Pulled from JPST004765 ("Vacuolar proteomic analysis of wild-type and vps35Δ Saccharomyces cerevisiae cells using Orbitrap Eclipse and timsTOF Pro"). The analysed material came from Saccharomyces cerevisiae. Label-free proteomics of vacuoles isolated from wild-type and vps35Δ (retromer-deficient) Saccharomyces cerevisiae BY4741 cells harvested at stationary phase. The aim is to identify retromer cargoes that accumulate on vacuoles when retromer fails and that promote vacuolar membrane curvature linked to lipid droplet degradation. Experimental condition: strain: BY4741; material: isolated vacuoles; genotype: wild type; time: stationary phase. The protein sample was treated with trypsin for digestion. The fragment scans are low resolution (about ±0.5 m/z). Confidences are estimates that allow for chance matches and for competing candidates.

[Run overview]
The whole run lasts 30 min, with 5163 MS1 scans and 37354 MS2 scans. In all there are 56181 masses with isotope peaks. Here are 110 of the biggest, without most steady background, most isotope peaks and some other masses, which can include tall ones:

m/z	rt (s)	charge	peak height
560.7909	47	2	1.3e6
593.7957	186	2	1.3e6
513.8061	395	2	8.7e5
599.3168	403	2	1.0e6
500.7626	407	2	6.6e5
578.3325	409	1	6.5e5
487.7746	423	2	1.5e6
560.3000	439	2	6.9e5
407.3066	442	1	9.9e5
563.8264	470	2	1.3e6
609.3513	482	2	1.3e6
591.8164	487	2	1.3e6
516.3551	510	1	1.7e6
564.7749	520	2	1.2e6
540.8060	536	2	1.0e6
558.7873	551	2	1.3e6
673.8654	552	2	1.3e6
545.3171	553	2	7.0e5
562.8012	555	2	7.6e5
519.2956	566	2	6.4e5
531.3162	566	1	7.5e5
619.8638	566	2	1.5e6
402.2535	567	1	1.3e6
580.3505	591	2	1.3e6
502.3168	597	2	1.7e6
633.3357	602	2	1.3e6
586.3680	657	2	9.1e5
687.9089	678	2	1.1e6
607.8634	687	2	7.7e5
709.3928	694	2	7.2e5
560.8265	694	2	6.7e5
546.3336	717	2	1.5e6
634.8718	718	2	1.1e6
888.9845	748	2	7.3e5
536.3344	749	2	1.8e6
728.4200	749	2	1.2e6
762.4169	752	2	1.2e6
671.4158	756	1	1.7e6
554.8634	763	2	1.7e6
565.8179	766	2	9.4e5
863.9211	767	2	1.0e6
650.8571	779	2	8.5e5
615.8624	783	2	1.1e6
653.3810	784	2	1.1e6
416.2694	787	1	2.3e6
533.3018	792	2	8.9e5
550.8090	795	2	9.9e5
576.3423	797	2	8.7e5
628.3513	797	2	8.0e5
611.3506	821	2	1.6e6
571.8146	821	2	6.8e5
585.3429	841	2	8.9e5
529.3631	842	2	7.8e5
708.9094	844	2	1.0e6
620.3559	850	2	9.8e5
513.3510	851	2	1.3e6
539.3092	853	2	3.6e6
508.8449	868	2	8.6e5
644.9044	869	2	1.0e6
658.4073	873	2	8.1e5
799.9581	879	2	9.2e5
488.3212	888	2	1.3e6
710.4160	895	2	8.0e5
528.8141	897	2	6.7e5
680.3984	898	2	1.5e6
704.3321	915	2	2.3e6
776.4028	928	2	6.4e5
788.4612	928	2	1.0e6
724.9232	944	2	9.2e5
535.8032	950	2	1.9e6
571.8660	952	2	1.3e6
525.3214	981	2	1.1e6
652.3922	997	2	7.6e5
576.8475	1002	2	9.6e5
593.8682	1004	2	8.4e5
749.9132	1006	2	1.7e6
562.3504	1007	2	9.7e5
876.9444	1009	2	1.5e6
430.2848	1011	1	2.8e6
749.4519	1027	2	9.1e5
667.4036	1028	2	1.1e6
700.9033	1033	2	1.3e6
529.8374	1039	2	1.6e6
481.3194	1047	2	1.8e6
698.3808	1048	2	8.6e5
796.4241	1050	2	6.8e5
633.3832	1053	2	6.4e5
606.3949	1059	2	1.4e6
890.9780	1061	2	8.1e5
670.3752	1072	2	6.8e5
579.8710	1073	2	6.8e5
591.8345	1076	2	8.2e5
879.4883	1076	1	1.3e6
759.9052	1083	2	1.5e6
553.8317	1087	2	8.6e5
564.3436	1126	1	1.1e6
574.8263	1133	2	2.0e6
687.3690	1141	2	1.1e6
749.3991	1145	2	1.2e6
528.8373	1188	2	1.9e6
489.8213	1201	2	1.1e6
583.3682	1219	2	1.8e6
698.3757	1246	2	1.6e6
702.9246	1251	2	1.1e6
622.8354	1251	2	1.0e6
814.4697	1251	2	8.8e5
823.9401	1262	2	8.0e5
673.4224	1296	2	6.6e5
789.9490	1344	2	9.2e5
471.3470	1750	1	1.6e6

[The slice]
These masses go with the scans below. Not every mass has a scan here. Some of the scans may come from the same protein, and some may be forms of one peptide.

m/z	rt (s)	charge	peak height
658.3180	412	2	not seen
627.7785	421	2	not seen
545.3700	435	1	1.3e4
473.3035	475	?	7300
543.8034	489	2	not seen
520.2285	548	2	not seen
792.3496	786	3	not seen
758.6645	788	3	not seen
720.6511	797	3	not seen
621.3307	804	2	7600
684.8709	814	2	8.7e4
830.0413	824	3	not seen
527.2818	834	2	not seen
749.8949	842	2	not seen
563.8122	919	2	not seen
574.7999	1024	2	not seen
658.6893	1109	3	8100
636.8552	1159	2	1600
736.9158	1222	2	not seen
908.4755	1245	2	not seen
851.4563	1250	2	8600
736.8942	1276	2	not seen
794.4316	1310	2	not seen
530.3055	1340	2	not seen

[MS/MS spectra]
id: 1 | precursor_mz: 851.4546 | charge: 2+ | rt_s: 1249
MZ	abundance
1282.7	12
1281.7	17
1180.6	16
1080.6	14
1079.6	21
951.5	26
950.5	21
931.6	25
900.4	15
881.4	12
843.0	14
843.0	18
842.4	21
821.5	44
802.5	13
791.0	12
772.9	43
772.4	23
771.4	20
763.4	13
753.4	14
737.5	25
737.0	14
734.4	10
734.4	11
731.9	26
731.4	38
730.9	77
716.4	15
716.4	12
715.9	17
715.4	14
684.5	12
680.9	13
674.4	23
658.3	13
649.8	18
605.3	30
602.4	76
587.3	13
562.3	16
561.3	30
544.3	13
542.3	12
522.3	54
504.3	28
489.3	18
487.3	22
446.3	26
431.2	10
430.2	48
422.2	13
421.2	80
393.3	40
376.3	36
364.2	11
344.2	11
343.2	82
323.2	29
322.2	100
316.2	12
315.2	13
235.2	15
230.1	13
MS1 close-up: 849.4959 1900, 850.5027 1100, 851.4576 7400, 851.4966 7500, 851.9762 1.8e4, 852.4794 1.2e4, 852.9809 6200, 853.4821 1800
Interpreted peaks: b2 230.1; a3 315.2; b3 343.2; y4 376.3; b4 430.2; b4 iso1 431.2; b5 487.3; y5 489.3; b6 544.3; y6 602.4; b7 658.3; y7-NH3 684.5; y15^2+ 737.0; b8-H2O 753.4; b8 771.4; y8 802.5; precursor-H2O^2+ 842.4; b9 900.4; y9 931.6
Assignment: NDISGGNIETVLLGTAK 0.99
Source protein: Vacuolar segregation protein 7 (VAC7, P53950)

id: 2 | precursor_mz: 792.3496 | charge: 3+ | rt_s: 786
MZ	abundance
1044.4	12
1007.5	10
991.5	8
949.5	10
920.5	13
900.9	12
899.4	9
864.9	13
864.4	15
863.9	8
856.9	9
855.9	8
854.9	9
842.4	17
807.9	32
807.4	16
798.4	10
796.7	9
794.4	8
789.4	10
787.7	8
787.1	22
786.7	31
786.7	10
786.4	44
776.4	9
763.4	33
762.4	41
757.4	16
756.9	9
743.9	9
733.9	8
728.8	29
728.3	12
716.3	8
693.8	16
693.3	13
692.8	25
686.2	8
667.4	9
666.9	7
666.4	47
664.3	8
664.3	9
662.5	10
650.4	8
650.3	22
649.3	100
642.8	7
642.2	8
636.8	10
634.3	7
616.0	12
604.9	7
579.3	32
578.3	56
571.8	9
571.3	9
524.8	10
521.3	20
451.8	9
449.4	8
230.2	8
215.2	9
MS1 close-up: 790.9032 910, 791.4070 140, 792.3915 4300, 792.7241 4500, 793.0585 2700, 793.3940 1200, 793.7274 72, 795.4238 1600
Interpreted peaks: y5 521.3; y12^2+ 524.8; b11^2+ 571.3; y6 578.3; y7 649.3; y7 iso1 650.3; b12^2+ 664.3; y14^2+ 666.4; b13^2+ 692.8; b14^2+ 728.3; b15^2+ 756.9; y8 762.4; precursor-H2O^3+ 786.4; b16-H2O^2+ 798.4; b16^2+ 807.4; b17-H2O^2+ 854.9; b17^2+ 863.9; b18^2+ 899.4; y10 920.5; y20^2+ 949.5; y11 991.5; b10 1044.4
Assignment: TNM[Oxidation]DEVHGGSPWGAGTIAGSDGSR 0.90
Source protein: Protoplast secreted protein 2 (PST2, Q12335)

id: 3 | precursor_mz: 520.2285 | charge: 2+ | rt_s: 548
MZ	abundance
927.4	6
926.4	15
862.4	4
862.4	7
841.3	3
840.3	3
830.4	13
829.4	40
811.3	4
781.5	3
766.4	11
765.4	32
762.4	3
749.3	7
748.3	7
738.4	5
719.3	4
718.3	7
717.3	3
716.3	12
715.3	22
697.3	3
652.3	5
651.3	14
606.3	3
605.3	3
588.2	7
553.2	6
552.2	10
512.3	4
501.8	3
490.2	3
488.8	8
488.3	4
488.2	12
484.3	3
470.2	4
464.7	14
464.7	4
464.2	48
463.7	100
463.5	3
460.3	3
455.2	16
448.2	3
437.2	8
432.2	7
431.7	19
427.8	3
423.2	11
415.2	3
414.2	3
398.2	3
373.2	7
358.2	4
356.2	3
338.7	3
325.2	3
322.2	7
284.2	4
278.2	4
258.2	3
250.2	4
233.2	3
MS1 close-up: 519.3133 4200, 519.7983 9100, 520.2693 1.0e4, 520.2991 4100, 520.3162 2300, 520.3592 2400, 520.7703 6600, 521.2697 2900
Interpreted peaks: y2 322.2; b3 325.2; y3 437.2; a4 460.3; y7^2+ 463.7; b4-H2O 470.2; b4 488.2; y4 552.2; y5-H2O 697.3; y5 715.3; y5 iso1 716.3; b6 718.3; b6 iso1 719.3; y6-H2O 811.3; y6 829.4; y6 iso1 830.4; y7 926.4; y7 iso1 927.4
Assignment: LPNYDDM[Oxidation]R 0.99
Source protein: Pyruvate kinase 1 (CDC19, P00549)

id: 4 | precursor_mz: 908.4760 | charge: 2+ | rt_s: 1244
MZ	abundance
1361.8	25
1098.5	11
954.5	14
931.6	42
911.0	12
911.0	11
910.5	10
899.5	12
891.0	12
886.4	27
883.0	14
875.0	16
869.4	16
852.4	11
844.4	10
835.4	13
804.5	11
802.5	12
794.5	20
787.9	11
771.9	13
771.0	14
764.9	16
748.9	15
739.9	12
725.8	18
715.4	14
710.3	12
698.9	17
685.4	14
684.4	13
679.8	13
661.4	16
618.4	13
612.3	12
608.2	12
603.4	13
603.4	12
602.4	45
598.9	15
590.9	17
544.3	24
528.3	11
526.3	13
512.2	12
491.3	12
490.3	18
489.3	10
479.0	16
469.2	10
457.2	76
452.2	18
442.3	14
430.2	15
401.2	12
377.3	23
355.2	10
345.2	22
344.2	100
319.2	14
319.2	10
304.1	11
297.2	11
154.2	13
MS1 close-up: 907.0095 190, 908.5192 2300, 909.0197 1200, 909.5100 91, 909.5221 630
Relative to scan 1, this peptide measures about 114.04 Da heavier. Recurring here: that scan's y5, y6, y8 and y9. Shifted by that mass, divided by the ion's charge: scan 1's b2 to 344.2 (b3 here), b3 to 457.2 (b4 here), b4 to 544.3 (b5 here), y15^2+ to 794.5 (y16^2+ here).
Interpreted peaks: y3 319.2; b3 344.2; b4 457.2; y5 489.3; b5-H2O 526.3; b5 544.3; y6 602.4; y6 iso1 603.4; y16^2+ 794.5; y8 802.5; precursor-H2O^2+ 899.5; y9 931.6; b11-NH3 1098.5
Assignment: NNDISGGNIETVLLGTAK 0.99
Source protein: Vacuolar segregation protein 7 (VAC7, P53950)

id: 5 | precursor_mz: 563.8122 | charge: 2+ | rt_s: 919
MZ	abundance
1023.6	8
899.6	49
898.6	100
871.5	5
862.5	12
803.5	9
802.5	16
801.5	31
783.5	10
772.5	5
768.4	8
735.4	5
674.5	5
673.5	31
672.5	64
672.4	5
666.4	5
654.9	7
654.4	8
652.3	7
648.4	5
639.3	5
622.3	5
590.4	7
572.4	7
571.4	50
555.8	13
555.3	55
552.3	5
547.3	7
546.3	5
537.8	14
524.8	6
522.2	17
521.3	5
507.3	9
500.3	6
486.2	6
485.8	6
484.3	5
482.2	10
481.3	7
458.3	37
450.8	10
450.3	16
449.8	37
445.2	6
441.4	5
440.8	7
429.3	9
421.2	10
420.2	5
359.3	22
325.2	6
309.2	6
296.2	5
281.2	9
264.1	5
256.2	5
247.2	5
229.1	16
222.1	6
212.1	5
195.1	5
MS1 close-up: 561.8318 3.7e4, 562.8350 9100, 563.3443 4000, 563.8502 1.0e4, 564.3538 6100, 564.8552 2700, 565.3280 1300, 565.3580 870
Interpreted peaks: b2-NH3 212.1; b2 229.1; b3-NH3 309.2; y3 359.3; y4-NH3 441.4; y8^2+ 449.8; y4 458.3; y5 571.4; y5 iso1 572.4; b6-NH3 652.3; y6-H2O 654.4; y6 672.5; y6 iso1 673.5; b7 768.4; y7-H2O 783.5; y7 801.5; y7 iso1 802.5; y8 898.6; y8 iso1 899.6
Assignment: NNPETLVALR 0.99
Source protein: Pyruvate kinase 1 (CDC19, P00549)

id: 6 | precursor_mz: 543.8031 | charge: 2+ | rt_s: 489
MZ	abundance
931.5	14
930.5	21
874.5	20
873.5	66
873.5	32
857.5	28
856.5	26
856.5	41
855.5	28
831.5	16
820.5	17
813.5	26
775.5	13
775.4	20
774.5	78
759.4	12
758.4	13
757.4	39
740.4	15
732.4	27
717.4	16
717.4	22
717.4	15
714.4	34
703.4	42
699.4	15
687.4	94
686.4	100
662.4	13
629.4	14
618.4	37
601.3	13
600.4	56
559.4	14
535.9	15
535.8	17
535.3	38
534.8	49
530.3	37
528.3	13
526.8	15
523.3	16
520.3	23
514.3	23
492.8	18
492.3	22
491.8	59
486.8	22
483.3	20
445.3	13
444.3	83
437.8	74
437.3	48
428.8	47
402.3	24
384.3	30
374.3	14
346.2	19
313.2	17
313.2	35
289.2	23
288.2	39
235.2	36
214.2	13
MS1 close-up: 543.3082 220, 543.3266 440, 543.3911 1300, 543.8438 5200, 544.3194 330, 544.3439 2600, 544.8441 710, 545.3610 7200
Interpreted peaks: b2 214.2; b3 313.2; b4 384.3; y8^2+ 437.3; y3 444.3; y3 iso1 445.3; y9^2+ 486.8; b6 528.3; precursor-H2O^2+ 534.8; y4 559.4; y5-NH3 629.4; y6 703.4; y7 774.5; y7 iso1 775.4; y8-H2O 855.5; y8 873.5; y8 iso1 874.5
Assignment: NVVAGSDLRR 0.99
Source protein: Pyruvate kinase 1 (CDC19, P00549)

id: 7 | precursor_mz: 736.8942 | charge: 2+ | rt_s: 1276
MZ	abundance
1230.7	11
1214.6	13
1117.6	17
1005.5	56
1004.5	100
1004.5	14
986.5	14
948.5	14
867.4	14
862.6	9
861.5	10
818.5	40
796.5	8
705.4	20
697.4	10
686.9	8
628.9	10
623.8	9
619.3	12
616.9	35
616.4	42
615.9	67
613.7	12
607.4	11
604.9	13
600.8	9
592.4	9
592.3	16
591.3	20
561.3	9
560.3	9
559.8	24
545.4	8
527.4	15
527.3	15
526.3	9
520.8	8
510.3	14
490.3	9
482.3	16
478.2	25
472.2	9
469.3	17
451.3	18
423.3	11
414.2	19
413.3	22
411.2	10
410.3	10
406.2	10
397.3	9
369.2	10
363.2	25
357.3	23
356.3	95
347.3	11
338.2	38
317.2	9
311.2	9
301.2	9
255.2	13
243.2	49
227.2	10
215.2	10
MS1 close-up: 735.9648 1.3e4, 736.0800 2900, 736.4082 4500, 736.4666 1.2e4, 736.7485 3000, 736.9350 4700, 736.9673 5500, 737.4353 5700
Interpreted peaks: a2 215.2; b2 243.2; b3-H2O 338.2; b3 356.3; b3 iso1 357.3; y3 363.2; b4-H2O 451.3; b4 469.3; y4 478.2; b5 526.3; y5 591.3; y11^2+ 615.9; y7 818.5; y9-H2O 986.5; y9 1004.5; y9 iso1 1005.5; y10 1117.6; y11 1230.7
Assignment: EILLGENLLDDTK 0.99
Source protein: Vacuolar segregation protein 7 (VAC7, P53950)

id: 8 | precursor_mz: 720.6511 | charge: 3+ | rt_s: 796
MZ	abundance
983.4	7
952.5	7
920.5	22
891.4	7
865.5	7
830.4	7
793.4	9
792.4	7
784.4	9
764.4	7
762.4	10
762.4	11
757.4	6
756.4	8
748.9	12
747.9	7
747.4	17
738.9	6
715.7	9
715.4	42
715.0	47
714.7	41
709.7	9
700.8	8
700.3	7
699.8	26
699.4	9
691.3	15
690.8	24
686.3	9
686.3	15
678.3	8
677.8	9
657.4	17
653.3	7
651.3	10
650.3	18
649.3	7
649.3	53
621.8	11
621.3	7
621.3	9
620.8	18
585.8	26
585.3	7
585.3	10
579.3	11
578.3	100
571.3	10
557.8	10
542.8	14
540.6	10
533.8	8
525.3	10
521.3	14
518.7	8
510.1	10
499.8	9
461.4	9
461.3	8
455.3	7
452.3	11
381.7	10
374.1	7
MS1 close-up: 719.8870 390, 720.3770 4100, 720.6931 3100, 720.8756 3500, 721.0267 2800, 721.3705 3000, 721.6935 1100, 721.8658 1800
Against scan 2, the neutral mass is about 215.10 Da lighter. Shared peaks include scan 2's y5, y6, y7, y8 and y10. Shifted by that mass, divided by the ion's charge: scan 2's b13^2+ to 585.3 (b11^2+ here), b14^2+ to 620.8 (b12^2+ here), b16^2+ to 699.8 (b14^2+ here), b17^2+ to 756.4 (b15^2+ here).
Interpreted peaks: b3-H2O 374.1; y8^2+ 381.7; y5 521.3; y6 578.3; y6 iso1 579.3; b11^2+ 585.3; b12^2+ 620.8; y7 649.3; b14-H2O^2+ 690.8; b14^2+ 699.8; precursor-H2O^3+ 715.0; b15-H2O^2+ 747.4; b15^2+ 756.4; y8 762.4; y10 920.5
Assignment: M[Oxidation]DEVHGGSPWGAGTIAGSDGSR 0.90
Source protein: Protoplast secreted protein 2 (PST2, Q12335)

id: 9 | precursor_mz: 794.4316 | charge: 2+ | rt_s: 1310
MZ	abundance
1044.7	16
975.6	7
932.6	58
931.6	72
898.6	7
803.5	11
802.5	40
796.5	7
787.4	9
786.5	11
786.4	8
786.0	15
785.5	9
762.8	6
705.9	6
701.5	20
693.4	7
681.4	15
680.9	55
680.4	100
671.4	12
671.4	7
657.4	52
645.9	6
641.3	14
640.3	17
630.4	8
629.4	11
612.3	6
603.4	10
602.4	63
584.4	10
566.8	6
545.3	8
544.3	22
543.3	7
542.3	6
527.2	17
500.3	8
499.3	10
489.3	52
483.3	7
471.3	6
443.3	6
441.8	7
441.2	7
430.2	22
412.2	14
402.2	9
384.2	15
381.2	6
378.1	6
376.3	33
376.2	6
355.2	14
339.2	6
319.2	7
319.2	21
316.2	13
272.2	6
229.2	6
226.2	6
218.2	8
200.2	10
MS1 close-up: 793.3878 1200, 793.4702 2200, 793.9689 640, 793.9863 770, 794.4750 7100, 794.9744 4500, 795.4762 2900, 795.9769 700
Against scan 1, this peptide measures about 114.05 Da lighter. The peaks in common include that scan's y4, y5, y6, y8 and y9. Moved by the same mass: that scan's b3 to 229.2 (b2 here), b4 to 316.2 (b3 here), b6 to 430.2 (b5 here), b7 to 544.3 (b6 here), b8 to 657.4 (b7 here).
Interpreted peaks: y2-H2O 200.2; y2 218.2; b2 229.2; b3 316.2; y3 319.2; b4-H2O 355.2; y4 376.3; a5 402.2; b5-H2O 412.2; b5 430.2; y5-H2O 471.3; y5 489.3; b6-NH3 527.2; b6 544.3; b6 iso1 545.3; y6-H2O 584.4; y6 602.4; y6 iso1 603.4; a7 629.4; b7-NH3 640.3; b7 657.4; y14-H2O^2+ 671.4; y14^2+ 680.4; y7 701.5; b8 786.5; y8 802.5; y8 iso1 803.5; y9 931.6; y10 1044.7
Assignment: DISGGNIETVLLGTAK 0.99
Source protein: Vacuolar segregation protein 7 (VAC7, P53950)

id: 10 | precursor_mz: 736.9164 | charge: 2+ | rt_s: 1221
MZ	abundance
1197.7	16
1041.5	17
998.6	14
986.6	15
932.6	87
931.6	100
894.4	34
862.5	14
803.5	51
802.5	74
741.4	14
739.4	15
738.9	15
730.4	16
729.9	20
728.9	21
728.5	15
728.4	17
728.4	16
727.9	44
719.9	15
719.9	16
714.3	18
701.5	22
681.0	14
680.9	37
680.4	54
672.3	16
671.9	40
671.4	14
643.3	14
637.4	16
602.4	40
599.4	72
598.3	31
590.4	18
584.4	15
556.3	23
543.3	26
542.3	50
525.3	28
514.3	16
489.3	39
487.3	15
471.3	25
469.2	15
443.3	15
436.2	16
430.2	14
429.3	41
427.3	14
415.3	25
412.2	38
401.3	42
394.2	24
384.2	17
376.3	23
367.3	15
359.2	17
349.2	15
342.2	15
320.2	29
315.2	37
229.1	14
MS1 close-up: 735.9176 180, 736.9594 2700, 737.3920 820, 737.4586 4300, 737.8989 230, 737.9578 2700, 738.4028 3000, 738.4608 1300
Against scan 9, this peptide measures about 115.03 Da lighter. Shared peaks include that scan's y4, y5, y6, y7, y8, y9 and y14^2+. Moved by the same mass: scan 9's b5 to 315.2 (b4 here), b6 to 429.3 (b5 here), b7 to 542.3 (b6 here), b8 to 671.4 (b7 here).
Interpreted peaks: b4 315.2; y4-NH3 359.2; y4 376.3; a5 401.3; b5-NH3 412.2; b5 429.3; b5 iso1 430.2; y5 489.3; a6 514.3; b6-NH3 525.3; b6 542.3; y6-H2O 584.4; y6 602.4; b7 671.4; y14^2+ 680.4; y7 701.5; precursor-H2O^2+ 727.9; y8 802.5; y9 931.6; y12-H2O 1197.7
Assignment: ISGGNIETVLLGTAK 0.99
Source protein: Vacuolar segregation protein 7 (VAC7, P53950)

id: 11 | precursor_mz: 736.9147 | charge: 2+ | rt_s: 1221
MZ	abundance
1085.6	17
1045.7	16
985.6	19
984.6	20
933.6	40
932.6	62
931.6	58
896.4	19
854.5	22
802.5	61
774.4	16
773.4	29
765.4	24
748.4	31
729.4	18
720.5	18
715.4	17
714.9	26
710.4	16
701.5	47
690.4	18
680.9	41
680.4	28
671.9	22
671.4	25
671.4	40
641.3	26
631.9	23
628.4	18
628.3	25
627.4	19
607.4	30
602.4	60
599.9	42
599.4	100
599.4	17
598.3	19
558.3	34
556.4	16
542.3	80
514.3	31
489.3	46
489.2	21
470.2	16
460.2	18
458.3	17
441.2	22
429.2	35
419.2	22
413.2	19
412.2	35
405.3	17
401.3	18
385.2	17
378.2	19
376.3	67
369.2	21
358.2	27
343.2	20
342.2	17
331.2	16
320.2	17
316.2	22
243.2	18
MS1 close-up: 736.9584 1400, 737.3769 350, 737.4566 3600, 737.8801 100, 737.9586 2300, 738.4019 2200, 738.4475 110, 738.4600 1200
Same precursor as scan 10 and at about the same time. Recurring here: scan 10's b7, y4, y5, y6, y7, y8, y9 and y14^2+.
Interpreted peaks: y4 376.3; a5 401.3; b5-NH3 412.2; b5 429.2; y5 489.3; b6 542.3; y6 602.4; b7 671.4; y14^2+ 680.4; y7 701.5; y8 802.5; b9-NH3 854.5; y9 931.6; b10 984.6
Assignment: ISGGNIETVLLGTAK 0.90
Source protein: Vacuolar segregation protein 7 (VAC7, P53950)

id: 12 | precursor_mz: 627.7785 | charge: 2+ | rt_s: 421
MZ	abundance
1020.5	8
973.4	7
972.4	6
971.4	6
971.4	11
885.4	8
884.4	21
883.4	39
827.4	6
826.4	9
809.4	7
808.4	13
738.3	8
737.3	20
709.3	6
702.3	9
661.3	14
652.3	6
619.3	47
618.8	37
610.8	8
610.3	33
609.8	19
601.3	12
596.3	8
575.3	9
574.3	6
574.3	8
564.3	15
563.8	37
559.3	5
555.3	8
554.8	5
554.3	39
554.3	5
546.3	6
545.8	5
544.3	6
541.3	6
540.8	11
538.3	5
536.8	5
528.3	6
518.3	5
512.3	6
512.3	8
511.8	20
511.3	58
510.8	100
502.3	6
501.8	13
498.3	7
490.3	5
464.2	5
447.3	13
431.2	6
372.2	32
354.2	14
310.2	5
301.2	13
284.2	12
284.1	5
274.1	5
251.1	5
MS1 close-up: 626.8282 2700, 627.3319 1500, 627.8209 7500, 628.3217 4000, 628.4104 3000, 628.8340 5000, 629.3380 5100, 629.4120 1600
Interpreted peaks: y2 284.2; b3-H2O 354.2; b3 372.2; y3 447.3; b5-H2O 498.3; y8-H2O^2+ 501.8; y8^2+ 510.8; y9^2+ 554.3; y4-NH3 559.3; precursor-H2O^2+ 618.8; b6-H2O 661.3; b7 808.4; y6 826.4; y7 883.4; y7 iso1 884.4; b8 971.4; y8 1020.5
Assignment: FSHGSYEYHK 0.99
Source protein: Pyruvate kinase 1 (CDC19, P00549)

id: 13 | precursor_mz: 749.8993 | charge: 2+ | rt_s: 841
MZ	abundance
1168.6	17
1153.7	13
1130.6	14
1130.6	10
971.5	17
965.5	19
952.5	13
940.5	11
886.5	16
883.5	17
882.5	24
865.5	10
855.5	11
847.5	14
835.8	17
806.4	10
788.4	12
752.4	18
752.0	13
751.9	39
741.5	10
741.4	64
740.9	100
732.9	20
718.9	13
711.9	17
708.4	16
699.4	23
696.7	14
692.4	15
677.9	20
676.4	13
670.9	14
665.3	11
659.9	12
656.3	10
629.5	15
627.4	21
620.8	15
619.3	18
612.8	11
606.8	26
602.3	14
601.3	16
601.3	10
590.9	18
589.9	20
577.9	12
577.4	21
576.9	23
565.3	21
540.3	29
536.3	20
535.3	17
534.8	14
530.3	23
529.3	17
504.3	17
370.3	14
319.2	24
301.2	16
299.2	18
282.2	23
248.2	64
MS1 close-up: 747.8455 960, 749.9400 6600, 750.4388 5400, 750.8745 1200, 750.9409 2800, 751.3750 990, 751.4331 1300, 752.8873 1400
Interpreted peaks: y2 248.2; b4 299.2; y3-H2O 301.2; y3 319.2; b5 370.3; y5 529.3; y10^2+ 565.3; b7-H2O 577.4; y12^2+ 629.5; y6 or b8 692.4; precursor-H2O^2+ 740.9; y8-H2O 886.5; b10-H2O 952.5
Assignment: ALGGAPKPDYPIATQ 0.98
Source protein: Protoplast secreted protein 2 (PST2, Q12335)

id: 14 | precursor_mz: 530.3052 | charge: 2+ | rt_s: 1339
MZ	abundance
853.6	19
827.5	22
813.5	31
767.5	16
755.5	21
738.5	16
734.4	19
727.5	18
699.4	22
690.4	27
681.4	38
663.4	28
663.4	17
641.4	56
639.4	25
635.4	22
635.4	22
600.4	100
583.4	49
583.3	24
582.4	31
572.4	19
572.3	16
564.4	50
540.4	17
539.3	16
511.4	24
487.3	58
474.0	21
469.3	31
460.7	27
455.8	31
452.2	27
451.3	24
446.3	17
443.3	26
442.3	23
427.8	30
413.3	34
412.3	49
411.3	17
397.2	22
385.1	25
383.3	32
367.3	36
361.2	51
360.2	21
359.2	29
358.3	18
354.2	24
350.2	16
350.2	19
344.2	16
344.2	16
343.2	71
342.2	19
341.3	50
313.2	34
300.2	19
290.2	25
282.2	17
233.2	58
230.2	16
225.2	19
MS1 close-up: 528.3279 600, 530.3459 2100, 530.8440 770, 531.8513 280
Interpreted peaks: y2 233.2; b4-H2O 341.3; b4 359.2; y3 361.2; y4-H2O 442.3; y4-NH3 443.3; b5-H2O 469.3; b5 487.3; b6-H2O 582.4; b6 600.4; b7-H2O 681.4; b7 699.4; y7-NH3 755.5; b8 827.5; y8-H2O 853.6
Assignment: STVAQLVQTL 0.99
Source protein: ATP synthase subunit alpha, mitochondrial (ATP1, P07251)

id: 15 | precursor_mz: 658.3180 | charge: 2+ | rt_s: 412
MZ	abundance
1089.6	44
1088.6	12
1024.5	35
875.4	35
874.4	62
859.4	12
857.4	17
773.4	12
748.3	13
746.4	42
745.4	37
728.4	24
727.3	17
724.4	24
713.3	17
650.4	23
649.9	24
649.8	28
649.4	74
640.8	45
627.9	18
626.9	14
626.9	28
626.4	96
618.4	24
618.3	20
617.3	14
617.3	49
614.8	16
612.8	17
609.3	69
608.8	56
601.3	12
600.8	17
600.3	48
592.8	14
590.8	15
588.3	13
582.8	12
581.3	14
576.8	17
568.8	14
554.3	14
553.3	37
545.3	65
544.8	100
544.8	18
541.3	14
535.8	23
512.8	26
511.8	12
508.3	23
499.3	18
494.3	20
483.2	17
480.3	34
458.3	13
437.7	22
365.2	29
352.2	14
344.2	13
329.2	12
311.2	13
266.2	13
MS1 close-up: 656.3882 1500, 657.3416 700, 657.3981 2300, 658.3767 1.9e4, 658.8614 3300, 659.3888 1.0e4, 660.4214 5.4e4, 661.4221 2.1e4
Interpreted peaks: b3-H2O 311.2; b3 329.2; y3 365.2; y7^2+ 437.7; y4 480.3; y8^2+ 494.3; y9^2+ 544.8; b5-H2O 553.3; y10^2+ 608.8; y5 617.3; precursor-H2O^2+ 649.4; y6-H2O 727.3; y6-NH3 728.4; y6 745.4; y7-NH3 857.4; y7 874.4; y7 iso1 875.4; y9 1088.6
Assignment: VQTLEQHDAM[Oxidation]K 0.99
Source protein: ATP synthase subunit alpha, mitochondrial (ATP1, P07251)

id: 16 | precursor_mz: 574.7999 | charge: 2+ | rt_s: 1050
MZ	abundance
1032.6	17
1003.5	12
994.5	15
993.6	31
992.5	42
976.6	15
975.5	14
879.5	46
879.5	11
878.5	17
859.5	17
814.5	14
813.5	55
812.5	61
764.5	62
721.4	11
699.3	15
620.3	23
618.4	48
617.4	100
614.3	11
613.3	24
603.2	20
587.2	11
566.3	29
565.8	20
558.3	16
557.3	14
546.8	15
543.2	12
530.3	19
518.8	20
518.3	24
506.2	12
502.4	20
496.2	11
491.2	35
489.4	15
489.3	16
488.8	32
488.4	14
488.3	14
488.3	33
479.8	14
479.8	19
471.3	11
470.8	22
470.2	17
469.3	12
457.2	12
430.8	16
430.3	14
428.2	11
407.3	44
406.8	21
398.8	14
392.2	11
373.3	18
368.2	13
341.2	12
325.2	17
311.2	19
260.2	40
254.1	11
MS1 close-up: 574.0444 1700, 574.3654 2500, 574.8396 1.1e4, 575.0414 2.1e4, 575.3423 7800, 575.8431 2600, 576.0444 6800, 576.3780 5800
Interpreted peaks: b3-NH3 254.1; y2 260.2; b4-NH3 368.2; y3 373.3; y4 502.4; precursor-H2O^2+ 565.8; y5 617.4; y5 iso1 618.4; y6 764.5; y7 878.5; y7 iso1 879.5; y8-NH3 975.5; y8 992.5; y8 iso1 993.6
Assignment: GVNNFDEILK 0.99
Source protein: Pyruvate kinase 1 (CDC19, P00549)

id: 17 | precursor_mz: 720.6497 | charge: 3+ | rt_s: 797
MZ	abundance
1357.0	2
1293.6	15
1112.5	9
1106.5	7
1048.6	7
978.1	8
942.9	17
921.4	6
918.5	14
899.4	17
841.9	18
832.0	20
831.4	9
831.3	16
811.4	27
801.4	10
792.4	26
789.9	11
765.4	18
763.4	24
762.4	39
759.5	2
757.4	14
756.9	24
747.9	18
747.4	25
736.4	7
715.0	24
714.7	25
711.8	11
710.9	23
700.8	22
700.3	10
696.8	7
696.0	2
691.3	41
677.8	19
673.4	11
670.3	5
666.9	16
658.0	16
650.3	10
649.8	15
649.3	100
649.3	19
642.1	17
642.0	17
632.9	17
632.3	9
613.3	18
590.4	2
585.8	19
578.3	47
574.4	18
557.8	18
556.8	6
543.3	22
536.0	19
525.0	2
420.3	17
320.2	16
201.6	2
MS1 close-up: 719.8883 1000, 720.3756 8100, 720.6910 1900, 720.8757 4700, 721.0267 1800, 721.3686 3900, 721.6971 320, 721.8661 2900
The same precursor as scan 8 and at about the same time. Recurring here: scan 8's y6, y7 and y8.
Interpreted peaks: y12^2+ 525.0; b10^2+ 556.8; y6 578.3; y19^3+ 590.4; y7-NH3 632.3; y7 649.3; precursor-H2O^3+ 714.7; b15-H2O^2+ 747.4; y8 762.4; y8 iso1 763.4; a8 801.4; b8-H2O or b17-H2O^2+ 811.4; b19^2+ 921.4; y12 1048.6; b10 1112.5
Assignment: M[Oxidation]DEVHGGSPWGAGTIAGSDGSR 0.60
Source protein: Protoplast secreted protein 2 (PST2, Q12335), if the peptide is right

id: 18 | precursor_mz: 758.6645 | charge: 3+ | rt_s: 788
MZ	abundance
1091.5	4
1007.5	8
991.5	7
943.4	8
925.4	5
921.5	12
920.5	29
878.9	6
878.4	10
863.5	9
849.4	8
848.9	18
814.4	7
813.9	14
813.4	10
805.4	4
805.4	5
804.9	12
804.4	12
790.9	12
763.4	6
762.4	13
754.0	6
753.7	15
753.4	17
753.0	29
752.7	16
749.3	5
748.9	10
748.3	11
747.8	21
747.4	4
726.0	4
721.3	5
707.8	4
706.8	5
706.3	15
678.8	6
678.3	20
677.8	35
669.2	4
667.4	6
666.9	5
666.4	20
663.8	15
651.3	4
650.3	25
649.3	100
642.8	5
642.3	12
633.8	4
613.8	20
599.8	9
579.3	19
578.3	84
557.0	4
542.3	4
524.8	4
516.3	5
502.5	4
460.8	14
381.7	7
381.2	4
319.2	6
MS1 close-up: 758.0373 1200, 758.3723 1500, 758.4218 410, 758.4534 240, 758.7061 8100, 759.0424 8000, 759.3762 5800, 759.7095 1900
Relative to scan 2, the neutral mass is about 101.06 Da lighter. Shared peaks include that scan's y6, y7, y8, y10, y11, y12^2+ and y14^2+. Shifted by that mass, divided by the ion's charge: that scan's b10 to 943.4 (b9 here), b12^2+ to 613.8 (b11^2+ here), b13^2+ to 642.3 (b12^2+ here), b14^2+ to 677.8 (b13^2+ here), b15^2+ to 706.3 (b14^2+ here).
Interpreted peaks: y3 319.2; y8^2+ 381.7; y10^2+ 460.8; y12^2+ 524.8; y6 578.3; y6 iso1 579.3; b11^2+ 613.8; b12^2+ 642.3; y7 649.3; y7 iso1 650.3; y14^2+ 666.4; b13^2+ 677.8; b14^2+ 706.3; b15-H2O^2+ 747.8; precursor-H2O^3+ 753.0; y8 762.4; y8 iso1 763.4; b16-H2O^2+ 804.4; b16^2+ 813.4; b17^2+ 848.9; y9 863.5; y10 920.5; y10 iso1 921.5; b9-H2O 925.4; b9 943.4; y11 991.5
Assignment: NM[Oxidation]DEVHGGSPWGAGTIAGSDGSR 0.90
Source protein: Protoplast secreted protein 2 (PST2, Q12335)

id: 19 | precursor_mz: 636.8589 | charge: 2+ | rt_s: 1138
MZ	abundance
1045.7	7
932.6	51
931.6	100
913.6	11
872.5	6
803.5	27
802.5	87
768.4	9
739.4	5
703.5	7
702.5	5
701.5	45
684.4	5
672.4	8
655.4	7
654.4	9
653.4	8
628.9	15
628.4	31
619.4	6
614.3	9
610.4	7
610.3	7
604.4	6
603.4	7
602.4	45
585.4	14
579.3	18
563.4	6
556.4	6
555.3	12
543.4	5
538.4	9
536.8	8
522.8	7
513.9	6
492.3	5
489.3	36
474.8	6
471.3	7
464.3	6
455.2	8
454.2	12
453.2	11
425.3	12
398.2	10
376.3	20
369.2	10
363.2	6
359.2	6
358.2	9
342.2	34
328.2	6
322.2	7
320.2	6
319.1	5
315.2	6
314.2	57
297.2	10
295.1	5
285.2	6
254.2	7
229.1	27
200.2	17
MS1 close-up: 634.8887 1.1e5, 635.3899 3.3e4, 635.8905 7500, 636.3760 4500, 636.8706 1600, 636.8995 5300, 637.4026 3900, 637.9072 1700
Relative to scan 11, this peptide measures about 200.11 Da lighter. Shared peaks include that scan's y4, y5, y6, y7, y8 and y9. Moved by the same mass: that scan's b5 to 229.1 (b3 here), b6 to 342.2 (b4 here), b7 to 471.3 (b5 here).
Interpreted peaks: y2-H2O 200.2; b3 229.1; a4 314.2; y3 319.1; b4 342.2; y4-H2O 358.2; y4 376.3; b5-H2O 453.2; b5-NH3 454.2; b5 471.3; y5 489.3; y10^2+ 522.8; b6-NH3 555.3; b6-NH3 iso1 556.4; y6-NH3 585.4; y6 602.4; y6 iso1 603.4; b7-H2O 653.4; b7-NH3 654.4; y7-NH3 684.4; y7 701.5; y7 iso1 702.5; y8 802.5; y8 iso1 803.5; y9-H2O 913.6; y9 931.6; y9 iso1 932.6
Assignment: GGNIETVLLGTAK 0.99
Source protein: Vacuolar segregation protein 7 (VAC7, P53950)

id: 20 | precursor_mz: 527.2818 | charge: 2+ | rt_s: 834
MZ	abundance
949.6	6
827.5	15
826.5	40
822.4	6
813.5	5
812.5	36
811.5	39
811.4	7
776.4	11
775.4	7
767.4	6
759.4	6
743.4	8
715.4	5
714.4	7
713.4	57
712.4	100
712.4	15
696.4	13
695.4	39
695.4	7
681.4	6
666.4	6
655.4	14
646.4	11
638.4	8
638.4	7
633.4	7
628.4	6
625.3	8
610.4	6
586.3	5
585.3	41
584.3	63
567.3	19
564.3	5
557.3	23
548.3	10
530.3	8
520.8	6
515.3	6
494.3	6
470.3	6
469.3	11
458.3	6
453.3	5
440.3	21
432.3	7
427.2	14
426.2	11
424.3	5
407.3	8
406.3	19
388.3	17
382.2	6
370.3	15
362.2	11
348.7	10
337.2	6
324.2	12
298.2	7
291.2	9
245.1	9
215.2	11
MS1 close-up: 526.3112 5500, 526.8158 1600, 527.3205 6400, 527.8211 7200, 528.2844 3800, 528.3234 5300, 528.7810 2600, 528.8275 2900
Interpreted peaks: a2 215.2; b3-H2O 324.2; y3 370.3; y7^2+ 406.3; b4-NH3 453.3; y4 469.3; b4 470.3; a5 557.3; b5-H2O 567.3; y5 584.3; b6-H2O 666.4; y6-NH3 695.4; y6-NH3 iso1 696.4; y6 712.4; y6 iso1 713.4; b7-H2O 767.4; y7 811.5
Assignment: EIVQDVTLH 0.99
Source protein: RuvB-like protein 1 (RVB1, Q03940)

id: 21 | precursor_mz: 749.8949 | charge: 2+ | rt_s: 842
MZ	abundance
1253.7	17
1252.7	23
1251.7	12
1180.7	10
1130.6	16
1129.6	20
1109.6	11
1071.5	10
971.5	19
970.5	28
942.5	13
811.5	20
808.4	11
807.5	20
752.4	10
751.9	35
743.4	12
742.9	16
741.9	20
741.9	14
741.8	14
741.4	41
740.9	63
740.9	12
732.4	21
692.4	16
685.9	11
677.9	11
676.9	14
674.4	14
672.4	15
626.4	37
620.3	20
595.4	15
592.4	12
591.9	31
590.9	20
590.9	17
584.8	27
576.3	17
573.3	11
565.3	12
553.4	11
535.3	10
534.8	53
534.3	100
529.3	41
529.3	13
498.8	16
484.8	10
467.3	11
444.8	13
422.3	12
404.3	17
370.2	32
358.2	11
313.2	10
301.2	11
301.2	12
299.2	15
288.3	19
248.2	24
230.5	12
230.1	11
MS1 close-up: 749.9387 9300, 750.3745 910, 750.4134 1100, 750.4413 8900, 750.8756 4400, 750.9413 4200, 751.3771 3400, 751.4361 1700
Same precursor as scan 13 and at about the same time. Recurring here: that scan's b4, b5, y2, y5 and y10^2+.
Interpreted peaks: y2 248.2; b4 299.2; y3-H2O 301.2; b5 370.2; b6 467.3; y5 529.3; b11^2+ 534.3; y10^2+ 565.3; y11-H2O^2+ 591.9; b7 595.4; b13^2+ 626.4; b8-H2O or y6-H2O 674.4; y6 or b8 692.4; precursor-H2O^2+ 740.9; b9 or y7 807.5; a10 942.5; b10 970.5; b10 iso1 971.5; y10 1129.6; y10 iso1 1130.6; b12 1180.7; b13 1251.7
Assignment: ALGGAPKPDYPIATQ 0.99
Source protein: Protoplast secreted protein 2 (PST2, Q12335)

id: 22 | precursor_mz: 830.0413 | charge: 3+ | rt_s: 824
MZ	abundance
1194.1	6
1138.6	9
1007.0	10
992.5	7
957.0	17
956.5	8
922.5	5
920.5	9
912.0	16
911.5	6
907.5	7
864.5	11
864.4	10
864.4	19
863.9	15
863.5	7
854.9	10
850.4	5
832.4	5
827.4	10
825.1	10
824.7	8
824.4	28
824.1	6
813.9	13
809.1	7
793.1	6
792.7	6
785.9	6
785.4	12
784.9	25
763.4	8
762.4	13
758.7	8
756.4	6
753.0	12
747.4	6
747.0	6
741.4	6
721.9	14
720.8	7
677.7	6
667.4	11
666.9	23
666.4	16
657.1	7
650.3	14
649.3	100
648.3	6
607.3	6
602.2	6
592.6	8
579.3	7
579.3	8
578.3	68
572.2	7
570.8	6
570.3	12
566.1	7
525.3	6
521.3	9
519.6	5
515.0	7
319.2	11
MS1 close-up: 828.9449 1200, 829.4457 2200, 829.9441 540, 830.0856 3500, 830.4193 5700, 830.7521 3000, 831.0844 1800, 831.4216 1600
Compared with scan 2, this peptide measures about 113.08 Da heavier. The peaks in common include scan 2's y5, y6, y7, y8 and y14^2+. Moved by the same mass, divided by the ion's charge: scan 2's b14^2+ to 784.9 (b15^2+ here), b16^2+ to 863.9 (b17^2+ here).
Interpreted peaks: y3 319.2; y5 521.3; y6 578.3; y7 649.3; y7 iso1 650.3; y14^2+ 666.4; y8 762.4; b15^2+ 784.9; precursor-H2O^3+ 824.4; b17-H2O^2+ 854.9; y9 863.5; b17^2+ 863.9; y10 or b18^2+ 920.5; b8 956.5; y21^2+ 1007.0
Assignment: LTNM[Oxidation]DEVHGGSPWGAGTIAGSDGSR 0.90
Source protein: Protoplast secreted protein 2 (PST2, Q12335)

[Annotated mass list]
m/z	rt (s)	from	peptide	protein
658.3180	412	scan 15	VQTLEQHDAM[Oxidation]K	ATP1
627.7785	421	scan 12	FSHGSYEYHK	CDC19
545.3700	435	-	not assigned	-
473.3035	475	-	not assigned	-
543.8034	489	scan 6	NVVAGSDLRR	CDC19
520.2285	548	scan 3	LPNYDDM[Oxidation]R	CDC19
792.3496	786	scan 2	TNM[Oxidation]DEVHGGSPWGAGTIAGSDGSR	PST2
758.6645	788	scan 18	NM[Oxidation]DEVHGGSPWGAGTIAGSDGSR	PST2
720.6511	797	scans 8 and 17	M[Oxidation]DEVHGGSPWGAGTIAGSDGSR	PST2
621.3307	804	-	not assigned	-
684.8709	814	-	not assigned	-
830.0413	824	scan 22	LTNM[Oxidation]DEVHGGSPWGAGTIAGSDGSR	PST2
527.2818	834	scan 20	EIVQDVTLH	RVB1
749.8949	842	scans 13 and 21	ALGGAPKPDYPIATQ	PST2
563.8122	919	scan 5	NNPETLVALR	CDC19
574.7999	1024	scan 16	GVNNFDEILK	CDC19
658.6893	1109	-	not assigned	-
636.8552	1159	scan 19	GGNIETVLLGTAK	VAC7
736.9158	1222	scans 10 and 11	ISGGNIETVLLGTAK	VAC7
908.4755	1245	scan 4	NNDISGGNIETVLLGTAK	VAC7
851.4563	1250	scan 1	NDISGGNIETVLLGTAK	VAC7
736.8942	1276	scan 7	EILLGENLLDDTK	VAC7
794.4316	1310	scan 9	DISGGNIETVLLGTAK	VAC7
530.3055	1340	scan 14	STVAQLVQTL	ATP1

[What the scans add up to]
- Scans 1, 4, 7, 9, 10, 11 and 19: 6 peptides of Vacuolar segregation protein 7 (VAC7, P53950). These scans cover residues 262-274 and 1029-1046 of its 1165 residues.
- Scans 2, 8, 13, 18, 21 and 22: 5 peptides of Protoplast secreted protein 2 (PST2, Q12335). These scans cover residues 49-63 and 150-174 of its 198 residues. Scan 17 may belong here too.
- Scans 3, 5, 6, 12 and 16: 5 peptides of Pyruvate kinase 1 (CDC19, P00549). These scans cover residues 11-20, 32-41, 52-61, 246-255 and 362-369 of its 500 residues.
- Scans 14 and 15: 2 peptides of ATP synthase subunit alpha, mitochondrial (ATP1, P07251). These scans cover residues 248-264 of its 545 residues.